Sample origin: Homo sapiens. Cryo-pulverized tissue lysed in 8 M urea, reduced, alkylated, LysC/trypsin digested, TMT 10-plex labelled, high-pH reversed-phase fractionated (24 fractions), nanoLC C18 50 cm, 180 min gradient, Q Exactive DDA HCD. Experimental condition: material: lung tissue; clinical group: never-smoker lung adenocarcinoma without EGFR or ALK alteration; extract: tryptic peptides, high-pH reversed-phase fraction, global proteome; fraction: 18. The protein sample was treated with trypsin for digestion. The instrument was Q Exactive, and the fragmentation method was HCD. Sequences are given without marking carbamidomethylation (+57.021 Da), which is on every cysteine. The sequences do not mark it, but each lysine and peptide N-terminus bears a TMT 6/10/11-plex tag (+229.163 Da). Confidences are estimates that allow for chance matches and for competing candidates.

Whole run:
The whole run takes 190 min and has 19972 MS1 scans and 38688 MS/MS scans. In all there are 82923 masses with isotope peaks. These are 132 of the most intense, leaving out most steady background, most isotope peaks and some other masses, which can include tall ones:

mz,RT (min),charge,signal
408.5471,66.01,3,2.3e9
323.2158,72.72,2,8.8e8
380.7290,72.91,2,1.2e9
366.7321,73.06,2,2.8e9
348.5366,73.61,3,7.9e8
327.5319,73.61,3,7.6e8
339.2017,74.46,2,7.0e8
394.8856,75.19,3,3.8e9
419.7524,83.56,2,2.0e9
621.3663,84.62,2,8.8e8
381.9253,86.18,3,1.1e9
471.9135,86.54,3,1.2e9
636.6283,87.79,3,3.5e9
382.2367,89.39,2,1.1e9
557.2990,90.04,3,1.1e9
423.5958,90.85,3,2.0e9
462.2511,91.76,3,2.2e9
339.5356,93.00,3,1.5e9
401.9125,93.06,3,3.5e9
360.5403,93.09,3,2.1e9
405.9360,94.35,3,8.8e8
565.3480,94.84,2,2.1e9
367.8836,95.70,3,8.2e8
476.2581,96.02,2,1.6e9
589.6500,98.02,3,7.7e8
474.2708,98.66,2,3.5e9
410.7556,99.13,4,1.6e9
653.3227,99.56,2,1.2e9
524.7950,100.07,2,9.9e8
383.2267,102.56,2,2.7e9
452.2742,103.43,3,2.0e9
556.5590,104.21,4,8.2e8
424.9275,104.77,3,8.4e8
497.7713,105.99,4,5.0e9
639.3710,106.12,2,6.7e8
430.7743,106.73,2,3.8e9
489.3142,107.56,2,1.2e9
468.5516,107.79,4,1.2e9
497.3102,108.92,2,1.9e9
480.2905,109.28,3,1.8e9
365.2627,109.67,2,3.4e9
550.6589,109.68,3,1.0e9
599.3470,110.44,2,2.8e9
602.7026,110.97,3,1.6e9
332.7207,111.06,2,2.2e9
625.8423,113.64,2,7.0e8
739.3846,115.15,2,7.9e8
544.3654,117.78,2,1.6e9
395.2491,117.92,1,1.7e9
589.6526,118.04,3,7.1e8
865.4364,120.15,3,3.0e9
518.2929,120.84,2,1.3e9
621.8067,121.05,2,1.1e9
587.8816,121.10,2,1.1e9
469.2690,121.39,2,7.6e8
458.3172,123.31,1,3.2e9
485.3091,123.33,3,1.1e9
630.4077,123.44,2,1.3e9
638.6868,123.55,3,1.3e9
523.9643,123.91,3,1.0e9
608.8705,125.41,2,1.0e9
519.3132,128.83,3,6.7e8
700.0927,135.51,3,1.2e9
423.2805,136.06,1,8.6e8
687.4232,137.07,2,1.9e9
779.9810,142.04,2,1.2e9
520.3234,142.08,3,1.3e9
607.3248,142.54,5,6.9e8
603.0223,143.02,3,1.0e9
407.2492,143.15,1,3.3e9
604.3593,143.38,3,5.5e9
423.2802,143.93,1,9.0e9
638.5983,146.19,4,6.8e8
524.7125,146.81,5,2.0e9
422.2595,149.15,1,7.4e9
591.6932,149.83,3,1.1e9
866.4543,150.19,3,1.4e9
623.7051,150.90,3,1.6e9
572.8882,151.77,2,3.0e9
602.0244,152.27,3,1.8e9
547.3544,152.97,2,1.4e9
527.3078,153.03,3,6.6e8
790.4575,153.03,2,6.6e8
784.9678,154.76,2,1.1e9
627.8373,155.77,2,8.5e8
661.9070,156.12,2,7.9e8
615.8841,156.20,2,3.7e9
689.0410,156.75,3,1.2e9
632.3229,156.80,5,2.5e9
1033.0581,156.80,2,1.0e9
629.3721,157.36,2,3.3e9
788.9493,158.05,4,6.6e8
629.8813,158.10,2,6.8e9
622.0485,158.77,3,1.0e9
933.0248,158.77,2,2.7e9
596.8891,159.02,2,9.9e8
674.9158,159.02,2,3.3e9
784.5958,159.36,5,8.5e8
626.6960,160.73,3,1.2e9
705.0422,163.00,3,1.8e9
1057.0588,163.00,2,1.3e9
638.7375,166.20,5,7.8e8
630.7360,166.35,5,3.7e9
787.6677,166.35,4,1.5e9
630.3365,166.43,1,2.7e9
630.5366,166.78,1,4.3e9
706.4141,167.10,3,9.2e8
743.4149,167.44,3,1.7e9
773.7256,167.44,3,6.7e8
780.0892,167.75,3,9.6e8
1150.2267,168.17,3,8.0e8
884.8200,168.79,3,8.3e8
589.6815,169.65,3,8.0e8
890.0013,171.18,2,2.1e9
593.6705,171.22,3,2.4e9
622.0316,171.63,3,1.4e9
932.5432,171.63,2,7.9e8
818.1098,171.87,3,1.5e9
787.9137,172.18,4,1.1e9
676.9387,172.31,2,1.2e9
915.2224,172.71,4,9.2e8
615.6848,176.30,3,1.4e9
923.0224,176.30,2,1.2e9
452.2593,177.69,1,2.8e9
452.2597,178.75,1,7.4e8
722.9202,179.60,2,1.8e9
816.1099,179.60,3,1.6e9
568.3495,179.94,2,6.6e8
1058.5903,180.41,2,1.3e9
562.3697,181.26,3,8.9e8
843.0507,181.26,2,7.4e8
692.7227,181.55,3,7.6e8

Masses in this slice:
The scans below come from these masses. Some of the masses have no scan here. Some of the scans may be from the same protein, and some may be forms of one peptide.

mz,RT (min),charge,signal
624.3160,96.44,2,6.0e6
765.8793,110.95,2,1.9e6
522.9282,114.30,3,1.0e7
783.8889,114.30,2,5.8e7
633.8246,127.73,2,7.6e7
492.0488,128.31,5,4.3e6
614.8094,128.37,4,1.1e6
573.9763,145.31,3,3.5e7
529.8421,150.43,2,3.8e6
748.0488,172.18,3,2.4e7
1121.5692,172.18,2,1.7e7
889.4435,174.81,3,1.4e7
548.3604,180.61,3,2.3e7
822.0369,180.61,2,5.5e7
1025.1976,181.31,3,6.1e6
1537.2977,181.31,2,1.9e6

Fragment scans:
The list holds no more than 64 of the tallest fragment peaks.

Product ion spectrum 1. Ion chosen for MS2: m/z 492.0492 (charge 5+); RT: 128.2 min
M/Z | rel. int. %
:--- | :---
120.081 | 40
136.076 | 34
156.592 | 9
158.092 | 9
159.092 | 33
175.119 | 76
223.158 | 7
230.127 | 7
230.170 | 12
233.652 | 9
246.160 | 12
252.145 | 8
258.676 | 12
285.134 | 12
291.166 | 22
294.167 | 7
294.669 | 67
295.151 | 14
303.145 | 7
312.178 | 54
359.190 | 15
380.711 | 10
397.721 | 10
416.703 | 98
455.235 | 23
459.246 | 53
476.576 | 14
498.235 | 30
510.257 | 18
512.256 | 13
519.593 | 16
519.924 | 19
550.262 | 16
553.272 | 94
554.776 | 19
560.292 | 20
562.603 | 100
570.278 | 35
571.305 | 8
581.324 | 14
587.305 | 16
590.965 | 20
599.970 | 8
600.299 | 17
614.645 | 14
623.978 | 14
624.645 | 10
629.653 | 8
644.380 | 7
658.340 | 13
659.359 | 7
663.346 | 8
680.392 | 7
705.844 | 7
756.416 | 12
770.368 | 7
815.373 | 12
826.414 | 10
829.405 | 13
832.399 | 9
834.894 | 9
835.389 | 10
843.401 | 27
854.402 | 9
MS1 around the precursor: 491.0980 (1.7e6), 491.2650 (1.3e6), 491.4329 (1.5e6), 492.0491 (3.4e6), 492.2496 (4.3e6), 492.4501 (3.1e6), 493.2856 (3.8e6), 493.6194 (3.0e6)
Hits:
#1 RSDEDYLYREELAQFHR | 99%
Protein: NADPH--cytochrome P450 reductase (POR, P16435)
Fragment ions: 120.08 [F immonium]; 136.08 [Y immonium]; 156.59 [y2^2+]; 158.09 [y1-17]; 175.12 [y1]; 230.13 [y3^2+]; 230.17 [intact tag]; 285.13 [int FH]; 294.17 [y2-18]; 294.67 [b3^2+]; 295.15 [y2-17]; 312.18 [y2]; 359.19 [b4^2+]; 416.70 [b5^2+]; 459.25 [y3]; 476.58 [b9^3+]; 498.24 [b6^2+]; 519.59 [b10^3+]; 519.92 [b10^3+ isotope]; 554.78 [b7^2+]; 562.60 [b11^3+]; 570.28 [y4-17]; 571.31 [b3-17]; 587.31 [y4]; 600.30 [b12^3+]; 623.98 [b13^3+]; 658.34 [y5]; 705.84 [b9-17^2+]; 770.37 [b10-17^2+]; 815.37 [b5-17]; 832.40 [b5]; 834.89 [b11-17^2+]; 835.39 [b11-17^2+ isotope]; 843.40 [b11^2+]

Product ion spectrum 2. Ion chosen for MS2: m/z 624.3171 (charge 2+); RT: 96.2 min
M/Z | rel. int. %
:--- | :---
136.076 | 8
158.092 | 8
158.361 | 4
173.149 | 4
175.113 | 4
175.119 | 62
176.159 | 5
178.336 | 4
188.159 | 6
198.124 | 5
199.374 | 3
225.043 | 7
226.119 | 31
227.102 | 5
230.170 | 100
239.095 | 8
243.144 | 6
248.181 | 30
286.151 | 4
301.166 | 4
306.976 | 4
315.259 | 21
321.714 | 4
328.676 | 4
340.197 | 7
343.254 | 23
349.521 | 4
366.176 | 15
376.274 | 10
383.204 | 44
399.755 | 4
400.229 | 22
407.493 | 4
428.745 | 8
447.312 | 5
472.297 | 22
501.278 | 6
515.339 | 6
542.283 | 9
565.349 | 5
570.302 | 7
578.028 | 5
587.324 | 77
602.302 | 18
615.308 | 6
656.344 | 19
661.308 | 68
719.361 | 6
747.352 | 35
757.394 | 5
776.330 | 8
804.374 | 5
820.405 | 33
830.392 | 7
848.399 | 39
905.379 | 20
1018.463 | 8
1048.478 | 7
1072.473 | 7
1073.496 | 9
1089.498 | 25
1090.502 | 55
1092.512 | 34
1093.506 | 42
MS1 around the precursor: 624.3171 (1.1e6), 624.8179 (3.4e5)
Hits:
#1 LEDCTPQR | 99%
Protein: Tetraspanin-6 (TSPAN6, O43657)
Fragment ions: 158.09 [y1-17]; 175.12 [y1]; 198.12 [int PQ-28]; 226.12 [int PQ]; 230.17 [intact tag]; 286.15 [y2-17]; 315.26 [a1]; 343.25 [b1]; 383.20 [y3-17]; 400.23 [y3]; 472.30 [b2]; 501.28 [y4]; 587.32 [b3]; 615.31 [prec-18^2+]; 661.31 [y5]; 719.36 [a4]; 747.35 [b4]; 776.33 [y6]; 820.41 [a5]; 830.39 [b5-18]; 848.40 [b5]; 905.38 [y7]

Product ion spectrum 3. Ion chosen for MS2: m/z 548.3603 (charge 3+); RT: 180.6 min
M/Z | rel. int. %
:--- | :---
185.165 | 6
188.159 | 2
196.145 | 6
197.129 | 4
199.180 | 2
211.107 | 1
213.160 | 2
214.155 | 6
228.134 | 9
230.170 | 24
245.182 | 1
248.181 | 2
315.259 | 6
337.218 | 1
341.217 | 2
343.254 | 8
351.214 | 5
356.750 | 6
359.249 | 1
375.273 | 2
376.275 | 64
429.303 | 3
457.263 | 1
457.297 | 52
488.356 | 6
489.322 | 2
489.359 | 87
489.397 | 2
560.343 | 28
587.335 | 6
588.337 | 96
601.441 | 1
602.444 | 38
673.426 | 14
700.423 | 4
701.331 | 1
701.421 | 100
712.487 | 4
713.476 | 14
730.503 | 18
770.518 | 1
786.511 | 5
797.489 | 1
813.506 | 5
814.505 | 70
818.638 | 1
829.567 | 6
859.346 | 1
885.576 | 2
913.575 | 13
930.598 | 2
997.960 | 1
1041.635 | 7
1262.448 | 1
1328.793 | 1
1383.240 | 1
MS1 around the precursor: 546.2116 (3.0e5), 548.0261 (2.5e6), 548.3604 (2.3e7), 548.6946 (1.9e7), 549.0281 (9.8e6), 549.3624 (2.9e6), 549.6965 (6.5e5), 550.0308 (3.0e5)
Hits:
#1 LNMILVQILK | 99%
Protein: Exportin-1 (XPO1, O14980)
Fragment ions: 185.17 [int LV-28]; 213.16 [int LV]; 228.13 [int VQ]; 230.17 [intact tag]; 245.18 [y2^2+]; 315.26 [a1]; 341.22 [int LVQ]; 343.25 [b1]; 359.25 [y1-17]; 376.28 [y1]; 429.30 [a2]; 457.30 [b2]; 489.36 [y2]; 560.34 [a3]; 588.34 [b3]; 602.44 [y3]; 673.43 [a4]; 701.42 [b4]; 712.49 [y4-18]; 713.48 [y4-17]; 730.50 [y4]; 786.51 [a5]; 814.51 [b5]; 829.57 [y5]; 885.58 [a6]; 913.58 [b6]; 1041.64 [b7]

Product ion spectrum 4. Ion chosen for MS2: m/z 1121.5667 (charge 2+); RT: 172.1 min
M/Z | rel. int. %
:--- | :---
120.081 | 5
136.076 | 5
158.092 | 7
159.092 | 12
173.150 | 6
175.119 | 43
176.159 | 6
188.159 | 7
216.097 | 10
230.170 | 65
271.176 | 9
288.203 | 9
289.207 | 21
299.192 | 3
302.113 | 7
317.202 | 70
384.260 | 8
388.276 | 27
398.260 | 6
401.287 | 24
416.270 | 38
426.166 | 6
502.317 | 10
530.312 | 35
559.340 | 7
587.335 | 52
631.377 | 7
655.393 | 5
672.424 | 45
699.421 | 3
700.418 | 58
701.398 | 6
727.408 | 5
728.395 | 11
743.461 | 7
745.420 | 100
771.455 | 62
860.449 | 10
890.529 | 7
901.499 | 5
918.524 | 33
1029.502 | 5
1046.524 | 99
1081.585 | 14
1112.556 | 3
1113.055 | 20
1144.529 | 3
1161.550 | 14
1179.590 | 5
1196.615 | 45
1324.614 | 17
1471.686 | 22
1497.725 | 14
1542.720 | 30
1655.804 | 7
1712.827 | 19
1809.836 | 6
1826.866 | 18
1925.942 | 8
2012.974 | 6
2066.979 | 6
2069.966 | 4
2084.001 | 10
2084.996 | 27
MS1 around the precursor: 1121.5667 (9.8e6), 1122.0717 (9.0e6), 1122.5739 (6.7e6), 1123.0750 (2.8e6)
Hits:
#1 SVNGLAFYDWDNTELIR | 99%
Protein: Coatomer subunit beta' (COPB2, P35606)
Fragment ions: 120.08 [F immonium]; 136.08 [Y immonium]; 158.09 [y1-17]; 159.09 [W immonium]; 175.12 [y1]; 216.10 [int NT]; 230.17 [intact tag]; 271.18 [y2-17]; 288.20 [y2]; 289.21 [a1]; 302.11 [int DW]; 317.20 [b1]; 384.26 [y3-17]; 388.28 [a2]; 398.26 [b2-18]; 401.29 [y3]; 416.27 [b2]; 426.17 [int FYD]; 502.32 [a3]; 530.31 [b3]; 559.34 [a4]; 587.34 [b4]; 631.38 [y5]; 672.42 [a5]; 700.42 [b5]; 727.41 [y6-18]; 728.40 [y6-17]; 743.46 [a6]; 745.42 [y6]; 771.46 [b6]; 860.45 [y7]; 890.53 [a7]; 901.50 [b7-17]; 918.52 [b7]; 1029.50 [y8-17]; 1046.52 [y8]; 1081.59 [b8]; 1112.56 [prec-18^2+]; 1113.06 [prec-17^2+]; 1144.53 [y9-17]; 1161.55 [y9]; 1179.59 [b9-17]; 1196.62 [b9]; 1324.61 [y10]; 1471.69 [y11]; 1497.73 [b11]; 1542.72 [y12]; 1655.80 [y13]; 1809.84 [y15-17]; 1826.87 [y15]; 1925.94 [y16]

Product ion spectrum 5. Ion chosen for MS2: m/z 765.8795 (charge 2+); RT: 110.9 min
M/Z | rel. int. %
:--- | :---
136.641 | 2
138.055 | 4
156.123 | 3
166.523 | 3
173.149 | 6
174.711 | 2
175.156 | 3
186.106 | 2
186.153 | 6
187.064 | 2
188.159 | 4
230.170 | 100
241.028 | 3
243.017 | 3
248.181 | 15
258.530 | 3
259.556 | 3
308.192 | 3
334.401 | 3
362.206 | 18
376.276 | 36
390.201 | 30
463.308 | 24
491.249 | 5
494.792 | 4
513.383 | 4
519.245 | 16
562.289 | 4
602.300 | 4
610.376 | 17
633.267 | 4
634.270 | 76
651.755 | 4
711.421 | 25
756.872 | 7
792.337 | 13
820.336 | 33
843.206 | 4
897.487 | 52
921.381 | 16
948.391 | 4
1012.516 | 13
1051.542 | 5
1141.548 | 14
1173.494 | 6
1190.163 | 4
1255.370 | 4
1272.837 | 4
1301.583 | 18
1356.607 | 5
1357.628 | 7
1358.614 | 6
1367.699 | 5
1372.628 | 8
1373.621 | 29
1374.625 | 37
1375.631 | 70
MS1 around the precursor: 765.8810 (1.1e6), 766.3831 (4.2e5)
Hits:
#1 CEDGETFSK | 99%
Protein: CCN family member 1 (CCN1, O00622)
Fragment ions: 230.17 [intact tag]; 362.21 [a1]; 376.28 [y1]; 390.20 [b1]; 463.31 [y2]; 491.25 [a2]; 519.25 [b2]; 610.38 [y3]; 634.27 [b3]; 711.42 [y4]; 756.87 [prec-18^2+]; 792.34 [a5]; 820.34 [b5]; 897.49 [y6]; 921.38 [b6]; 1012.52 [y7]; 1141.55 [y8]

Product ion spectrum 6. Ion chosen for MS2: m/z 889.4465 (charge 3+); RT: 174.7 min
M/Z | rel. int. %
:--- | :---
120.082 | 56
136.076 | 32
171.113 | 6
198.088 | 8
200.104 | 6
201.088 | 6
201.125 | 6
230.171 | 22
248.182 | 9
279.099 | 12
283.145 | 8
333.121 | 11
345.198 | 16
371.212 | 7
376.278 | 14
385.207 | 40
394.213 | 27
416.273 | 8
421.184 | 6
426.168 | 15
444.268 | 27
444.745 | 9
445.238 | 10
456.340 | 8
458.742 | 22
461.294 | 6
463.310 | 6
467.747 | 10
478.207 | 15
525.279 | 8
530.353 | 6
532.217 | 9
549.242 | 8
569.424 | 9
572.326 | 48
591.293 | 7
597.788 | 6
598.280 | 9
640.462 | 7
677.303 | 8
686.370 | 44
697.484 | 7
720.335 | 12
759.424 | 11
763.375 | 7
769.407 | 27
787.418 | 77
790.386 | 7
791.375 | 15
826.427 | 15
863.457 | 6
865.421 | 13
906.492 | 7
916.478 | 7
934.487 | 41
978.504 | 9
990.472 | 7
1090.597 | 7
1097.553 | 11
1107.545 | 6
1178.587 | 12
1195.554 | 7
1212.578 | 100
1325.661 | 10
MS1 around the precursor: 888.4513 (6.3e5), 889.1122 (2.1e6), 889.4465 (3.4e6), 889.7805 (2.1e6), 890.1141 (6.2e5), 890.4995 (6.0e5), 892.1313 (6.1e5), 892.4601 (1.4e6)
Hits:
#1 DVQNTFYDIVAELGAM(+15.99)EHAQAV | 90%
Protein: NADPH--cytochrome P450 reductase (POR, P16435)
Fragment ions: 120.08 [F immonium]; 136.08 [Y immonium]; 171.11 [y2-18]; 200.10 [int AQ]; 201.09 [int AE]; 230.17 [intact tag]; 279.10 [int YD]; 345.20 [b1]; 416.27 [a2]; 426.17 [int FYD]; 444.27 [b2]; 525.28 [y5]; 572.33 [b3]; 686.37 [b4]; 759.42 [a5]; 769.41 [b5-18]; 787.42 [b5]; 865.42 [y9-64]; 906.49 [a6]; 916.48 [b6-18]; 934.49 [b6]; 978.50 [y10-64]; 1097.55 [b7]; 1107.55 [y11-64]; 1178.59 [y12-64]; 1195.55 [b8-17]; 1212.58 [b8]; 1325.66 [b9]

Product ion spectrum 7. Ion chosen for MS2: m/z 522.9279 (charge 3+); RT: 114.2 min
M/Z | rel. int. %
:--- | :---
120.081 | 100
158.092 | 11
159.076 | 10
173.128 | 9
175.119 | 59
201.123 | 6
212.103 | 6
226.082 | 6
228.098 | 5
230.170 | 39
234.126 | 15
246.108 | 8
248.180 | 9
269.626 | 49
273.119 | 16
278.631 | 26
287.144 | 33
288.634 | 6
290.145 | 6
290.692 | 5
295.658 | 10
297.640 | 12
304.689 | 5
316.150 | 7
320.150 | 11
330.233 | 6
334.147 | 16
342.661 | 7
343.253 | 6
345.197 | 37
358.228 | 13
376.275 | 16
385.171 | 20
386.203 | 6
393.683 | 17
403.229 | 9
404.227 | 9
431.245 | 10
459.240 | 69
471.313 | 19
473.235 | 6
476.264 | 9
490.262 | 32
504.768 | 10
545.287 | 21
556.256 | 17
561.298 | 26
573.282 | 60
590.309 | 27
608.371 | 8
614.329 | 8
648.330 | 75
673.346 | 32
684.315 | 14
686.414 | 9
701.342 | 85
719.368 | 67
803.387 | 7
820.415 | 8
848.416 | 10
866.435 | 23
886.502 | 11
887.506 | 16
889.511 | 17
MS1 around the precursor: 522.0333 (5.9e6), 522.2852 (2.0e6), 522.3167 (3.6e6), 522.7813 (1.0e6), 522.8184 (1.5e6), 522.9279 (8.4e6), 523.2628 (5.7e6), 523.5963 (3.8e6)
Hits:
#1 DNNQFASASLDR | 99%
Protein: Coatomer subunit beta' (COPB2, P35606)
Fragment ions: 120.08 [F immonium]; 158.09 [y1-17]; 159.08 [int AS]; 173.13 [int SL-28]; 175.12 [y1]; 201.12 [int SL]; 228.10 [int SAS-18]; 230.17 [intact tag]; 246.11 [int SAS]; 273.12 [y2-17]; 290.15 [y2]; 316.15 [int SLD]; 345.20 [b1]; 386.20 [y3-17]; 403.23 [y3]; 431.25 [a2]; 459.24 [b2]; 473.24 [y4-17]; 490.26 [y4]; 545.29 [a3]; 556.26 [b3-17]; 561.30 [y5]; 573.28 [b3]; 648.33 [y6]; 673.35 [a4]; 684.32 [b4-17]; 701.34 [b4]; 719.37 [y7]; 820.42 [a5]; 848.42 [b5]; 866.44 [y8]

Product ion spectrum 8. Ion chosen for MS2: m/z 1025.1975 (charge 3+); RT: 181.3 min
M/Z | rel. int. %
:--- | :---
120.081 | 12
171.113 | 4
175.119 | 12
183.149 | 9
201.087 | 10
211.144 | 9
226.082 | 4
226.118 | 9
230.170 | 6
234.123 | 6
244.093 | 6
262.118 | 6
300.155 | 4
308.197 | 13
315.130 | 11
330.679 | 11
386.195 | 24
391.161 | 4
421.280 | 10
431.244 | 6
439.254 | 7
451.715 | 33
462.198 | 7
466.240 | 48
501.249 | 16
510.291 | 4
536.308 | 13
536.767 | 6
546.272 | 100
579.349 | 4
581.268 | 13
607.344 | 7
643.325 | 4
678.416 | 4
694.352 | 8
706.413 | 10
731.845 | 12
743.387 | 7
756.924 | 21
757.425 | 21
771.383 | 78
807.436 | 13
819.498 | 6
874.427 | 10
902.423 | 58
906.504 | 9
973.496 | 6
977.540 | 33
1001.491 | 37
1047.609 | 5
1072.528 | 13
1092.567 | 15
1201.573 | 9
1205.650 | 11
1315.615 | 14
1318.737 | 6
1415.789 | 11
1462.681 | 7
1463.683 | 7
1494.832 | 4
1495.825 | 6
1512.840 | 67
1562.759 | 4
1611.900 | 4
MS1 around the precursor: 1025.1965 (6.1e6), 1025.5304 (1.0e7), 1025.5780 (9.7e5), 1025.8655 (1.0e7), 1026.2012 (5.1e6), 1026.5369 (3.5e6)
Hits:
#1 SNDPQMVAENFVPPLLDAVLIDYQR | 99%
Protein: Exportin-1 (XPO1, O14980)
Fragment ions: 120.08 [F immonium]; 171.11 [int VA]; 175.12 [y1]; 183.15 [int PL-28]; 201.09 [int AE]; 211.14 [int PL]; 226.08 [int EN-18]; 226.12 [int PQ]; 230.17 [intact tag]; 234.12 [int NF-28]; 244.09 [int EN]; 262.12 [int NF]; 300.16 [int VAE]; 308.20 [int PPL]; 315.13 [int AEN]; 391.16 [int ENF]; 421.28 [int PPLL]; 431.24 [b2]; 439.25 [int PLLD]; 462.20 [int AENF]; 466.24 [y3]; 510.29 [int PLLDA]; 536.31 [int PPLLD]; 546.27 [b3]; 581.27 [y4]; 607.34 [int PPLLDA]; 643.33 [b4]; 694.35 [y5]; 743.39 [a5]; 756.92 [y13^2+]; 757.43 [y13^2+ isotope]; 771.38 [b5]; 807.44 [y6]; 874.43 [a6]; 902.42 [b6]; 906.50 [y7]; 973.50 [a7]; 977.54 [y8]; 1001.49 [b7]; 1072.53 [b8]; 1092.57 [y9]; 1201.57 [b9]; 1205.65 [y10]; 1315.62 [b10]; 1318.74 [y11]; 1415.79 [y12]; 1462.68 [b11]; 1463.68 [b11 isotope]; 1494.83 [y13-18]; 1495.83 [y13-17]; 1512.84 [y13]; 1611.90 [y14]

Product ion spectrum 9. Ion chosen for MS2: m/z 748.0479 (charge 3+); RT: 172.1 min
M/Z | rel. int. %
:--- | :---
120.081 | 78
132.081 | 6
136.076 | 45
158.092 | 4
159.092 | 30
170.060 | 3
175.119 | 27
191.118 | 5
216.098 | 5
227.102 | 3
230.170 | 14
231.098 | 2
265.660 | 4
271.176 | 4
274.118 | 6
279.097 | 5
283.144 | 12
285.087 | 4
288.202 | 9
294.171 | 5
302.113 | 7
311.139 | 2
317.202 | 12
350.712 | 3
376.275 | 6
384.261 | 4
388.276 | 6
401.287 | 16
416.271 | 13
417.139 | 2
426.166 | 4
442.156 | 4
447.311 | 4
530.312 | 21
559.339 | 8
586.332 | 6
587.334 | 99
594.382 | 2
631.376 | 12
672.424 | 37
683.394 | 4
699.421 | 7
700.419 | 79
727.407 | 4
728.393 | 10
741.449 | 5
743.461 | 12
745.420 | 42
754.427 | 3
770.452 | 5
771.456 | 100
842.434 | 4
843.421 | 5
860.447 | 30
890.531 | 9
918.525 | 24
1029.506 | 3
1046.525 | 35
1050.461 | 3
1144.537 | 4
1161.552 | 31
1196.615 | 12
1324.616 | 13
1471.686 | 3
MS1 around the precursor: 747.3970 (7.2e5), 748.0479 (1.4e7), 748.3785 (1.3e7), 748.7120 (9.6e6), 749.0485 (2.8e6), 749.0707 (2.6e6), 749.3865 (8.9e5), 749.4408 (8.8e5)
The same neutral mass as scan 4, at another charge and at about the same time. Shared peaks include scan 4's y3, y5, y6, y7, y8, y9, y10 and y11.
Hits:
#1 SVNGLAFYDWDNTELIR | 99%
Protein: Coatomer subunit beta' (COPB2, P35606)
Fragment ions: 120.08 [F immonium]; 136.08 [Y immonium]; 158.09 [y1-17]; 159.09 [W immonium]; 175.12 [y1]; 216.10 [int NT]; 230.17 [intact tag]; 231.10 [int TE]; 271.18 [y2-17]; 274.12 [int DW-28]; 279.10 [int YD]; 283.14 [int FY-28]; 288.20 [y2]; 302.11 [int DW]; 311.14 [int FY]; 317.20 [b1]; 384.26 [y3-17]; 388.28 [a2]; 401.29 [y3]; 416.27 [b2]; 417.14 [int DWD]; 426.17 [int FYD]; 530.31 [b3]; 559.34 [a4]; 587.33 [b4]; 631.38 [y5]; 672.42 [a5]; 683.39 [b5-17]; 700.42 [b5]; 727.41 [y6-18]; 728.39 [y6-17]; 743.46 [a6]; 745.42 [y6]; 754.43 [b6-17]; 771.46 [b6]; 842.43 [y7-18]; 843.42 [y7-17]; 860.45 [y7]; 890.53 [a7]; 918.53 [b7]; 1029.51 [y8-17]; 1046.53 [y8]; 1161.55 [y9]; 1196.62 [b9]; 1324.62 [y10]; 1471.69 [y11]

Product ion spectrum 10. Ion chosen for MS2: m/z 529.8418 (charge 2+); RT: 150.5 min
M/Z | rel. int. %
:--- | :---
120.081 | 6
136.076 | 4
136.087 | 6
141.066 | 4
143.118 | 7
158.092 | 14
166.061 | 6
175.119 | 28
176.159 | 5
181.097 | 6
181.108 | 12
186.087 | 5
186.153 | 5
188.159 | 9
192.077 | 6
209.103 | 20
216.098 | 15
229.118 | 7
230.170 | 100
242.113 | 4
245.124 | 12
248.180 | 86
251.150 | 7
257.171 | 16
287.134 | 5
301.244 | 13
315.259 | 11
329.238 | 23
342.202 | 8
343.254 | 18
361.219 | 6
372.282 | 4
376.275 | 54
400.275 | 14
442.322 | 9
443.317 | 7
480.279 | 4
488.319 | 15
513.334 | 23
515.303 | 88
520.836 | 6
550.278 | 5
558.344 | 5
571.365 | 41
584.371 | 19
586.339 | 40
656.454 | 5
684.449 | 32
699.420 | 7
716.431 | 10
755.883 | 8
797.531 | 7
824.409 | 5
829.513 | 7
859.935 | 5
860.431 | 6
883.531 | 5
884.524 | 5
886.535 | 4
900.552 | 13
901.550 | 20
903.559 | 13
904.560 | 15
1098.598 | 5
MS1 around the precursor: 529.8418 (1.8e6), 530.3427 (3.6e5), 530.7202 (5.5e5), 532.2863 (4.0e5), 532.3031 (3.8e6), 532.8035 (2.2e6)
Hits:
#1 IVELISR | 80%
#2 LVELLSR | 15%
These differ only by I and L, which have the same mass.
Protein: TOM1-like protein 2 (TOM1L2, Q6ZVM7) (or a close relative)
Fragment ions for the first candidate: 158.09 [y1-17]; 175.12 [y1]; 230.17 [intact tag]; 245.12 [y2-17]; 315.26 [a1]; 342.20 [int VEL]; 343.25 [b1]; 442.32 [b2]; 488.32 [y4]; 520.84 [prec-18^2+]; 571.37 [b3]; 656.45 [a4]; 684.45 [b4]; 716.43 [y6]; 797.53 [b5]

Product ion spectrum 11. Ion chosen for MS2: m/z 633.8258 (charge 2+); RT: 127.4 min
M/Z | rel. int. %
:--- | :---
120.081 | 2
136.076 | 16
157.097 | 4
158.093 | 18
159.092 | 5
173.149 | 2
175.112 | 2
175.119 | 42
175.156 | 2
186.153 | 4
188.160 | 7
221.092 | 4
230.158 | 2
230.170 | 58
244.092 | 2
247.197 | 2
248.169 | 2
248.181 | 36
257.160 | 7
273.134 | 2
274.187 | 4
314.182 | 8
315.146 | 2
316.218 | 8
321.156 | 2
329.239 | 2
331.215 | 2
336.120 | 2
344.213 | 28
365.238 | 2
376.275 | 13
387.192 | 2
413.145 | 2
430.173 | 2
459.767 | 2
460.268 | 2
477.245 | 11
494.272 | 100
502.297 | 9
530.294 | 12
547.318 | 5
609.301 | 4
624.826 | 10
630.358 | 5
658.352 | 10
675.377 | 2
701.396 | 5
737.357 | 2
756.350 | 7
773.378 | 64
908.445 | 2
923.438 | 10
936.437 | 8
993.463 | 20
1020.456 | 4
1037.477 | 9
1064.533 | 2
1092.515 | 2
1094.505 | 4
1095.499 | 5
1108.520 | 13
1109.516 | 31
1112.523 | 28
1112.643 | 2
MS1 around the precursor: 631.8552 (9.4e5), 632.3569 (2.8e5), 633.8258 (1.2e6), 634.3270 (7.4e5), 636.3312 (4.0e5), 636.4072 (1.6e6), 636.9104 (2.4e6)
Hits:
#1 NWQDYGVR | 99%
Protein: Marginal zone B- and B1-cell-specific protein (MZB1, Q8WU39)
Fragment ions: 136.08 [Y immonium]; 157.10 [int GV]; 158.09 [y1-17]; 159.09 [W immonium]; 175.12 [y1]; 221.09 [int YG]; 230.17 [intact tag]; 244.09 [int QD]; 257.16 [y2-17]; 274.19 [y2]; 314.18 [y3-17]; 315.15 [int WQ]; 316.22 [a1]; 336.12 [int DYG]; 344.21 [b1]; 430.17 [int WQD]; 477.25 [y4-17]; 494.27 [y4]; 502.30 [a2]; 530.29 [b2]; 609.30 [y5]; 624.83 [prec-18^2+]; 630.36 [a3]; 658.35 [b3]; 737.36 [y6]; 756.35 [b4-17]; 773.38 [b4]; 908.45 [a5]; 923.44 [y7]; 936.44 [b5]; 993.46 [b6]

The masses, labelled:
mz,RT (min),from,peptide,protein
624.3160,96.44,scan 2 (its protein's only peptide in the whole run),LEDCTPQR,TSPAN6 (rests on one peptide)
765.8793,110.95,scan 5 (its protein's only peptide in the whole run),CEDGETFSK,CCN1 (rests on one peptide)
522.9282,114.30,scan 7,DNNQFASASLDR,COPB2
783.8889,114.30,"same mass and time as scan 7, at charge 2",DNNQFASASLDR,COPB2
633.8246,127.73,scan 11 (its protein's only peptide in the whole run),NWQDYGVR,MZB1 (rests on one peptide)
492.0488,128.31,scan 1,RSDEDYLYREELAQFHR,POR
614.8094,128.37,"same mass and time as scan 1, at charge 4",RSDEDYLYREELAQFHR,POR
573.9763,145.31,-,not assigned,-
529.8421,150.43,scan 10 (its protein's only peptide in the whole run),IVELISR (I or L uncertain),TOM1L2 (or a close relative) (rests on one peptide)
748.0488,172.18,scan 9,SVNGLAFYDWDNTELIR,COPB2
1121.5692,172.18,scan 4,SVNGLAFYDWDNTELIR,COPB2
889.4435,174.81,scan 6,DVQNTFYDIVAELGAM(+15.99)EHAQAV,POR
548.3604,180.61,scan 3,LNMILVQILK,XPO1
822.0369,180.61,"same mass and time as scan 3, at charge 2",LNMILVQILK,XPO1
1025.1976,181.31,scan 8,SNDPQMVAENFVPPLLDAVLIDYQR,XPO1
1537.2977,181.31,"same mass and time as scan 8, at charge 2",SNDPQMVAENFVPPLLDAVLIDYQR,XPO1

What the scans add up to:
- Scans 1 and 6: 2 peptides of NADPH--cytochrome P450 reductase (POR, P16435). These scans cover residues 568-584 and 638-659 of its 677 residues.
- Scans 3 and 8: 2 peptides of Exportin-1 (XPO1, O14980). These scans cover residues 130-139 and 766-790 of its 1071 residues.
- Scans 4, 7 and 9: 2 peptides of Coatomer subunit beta' (COPB2, P35606). These scans cover residues 154-165 and 443-459 of its 906 residues.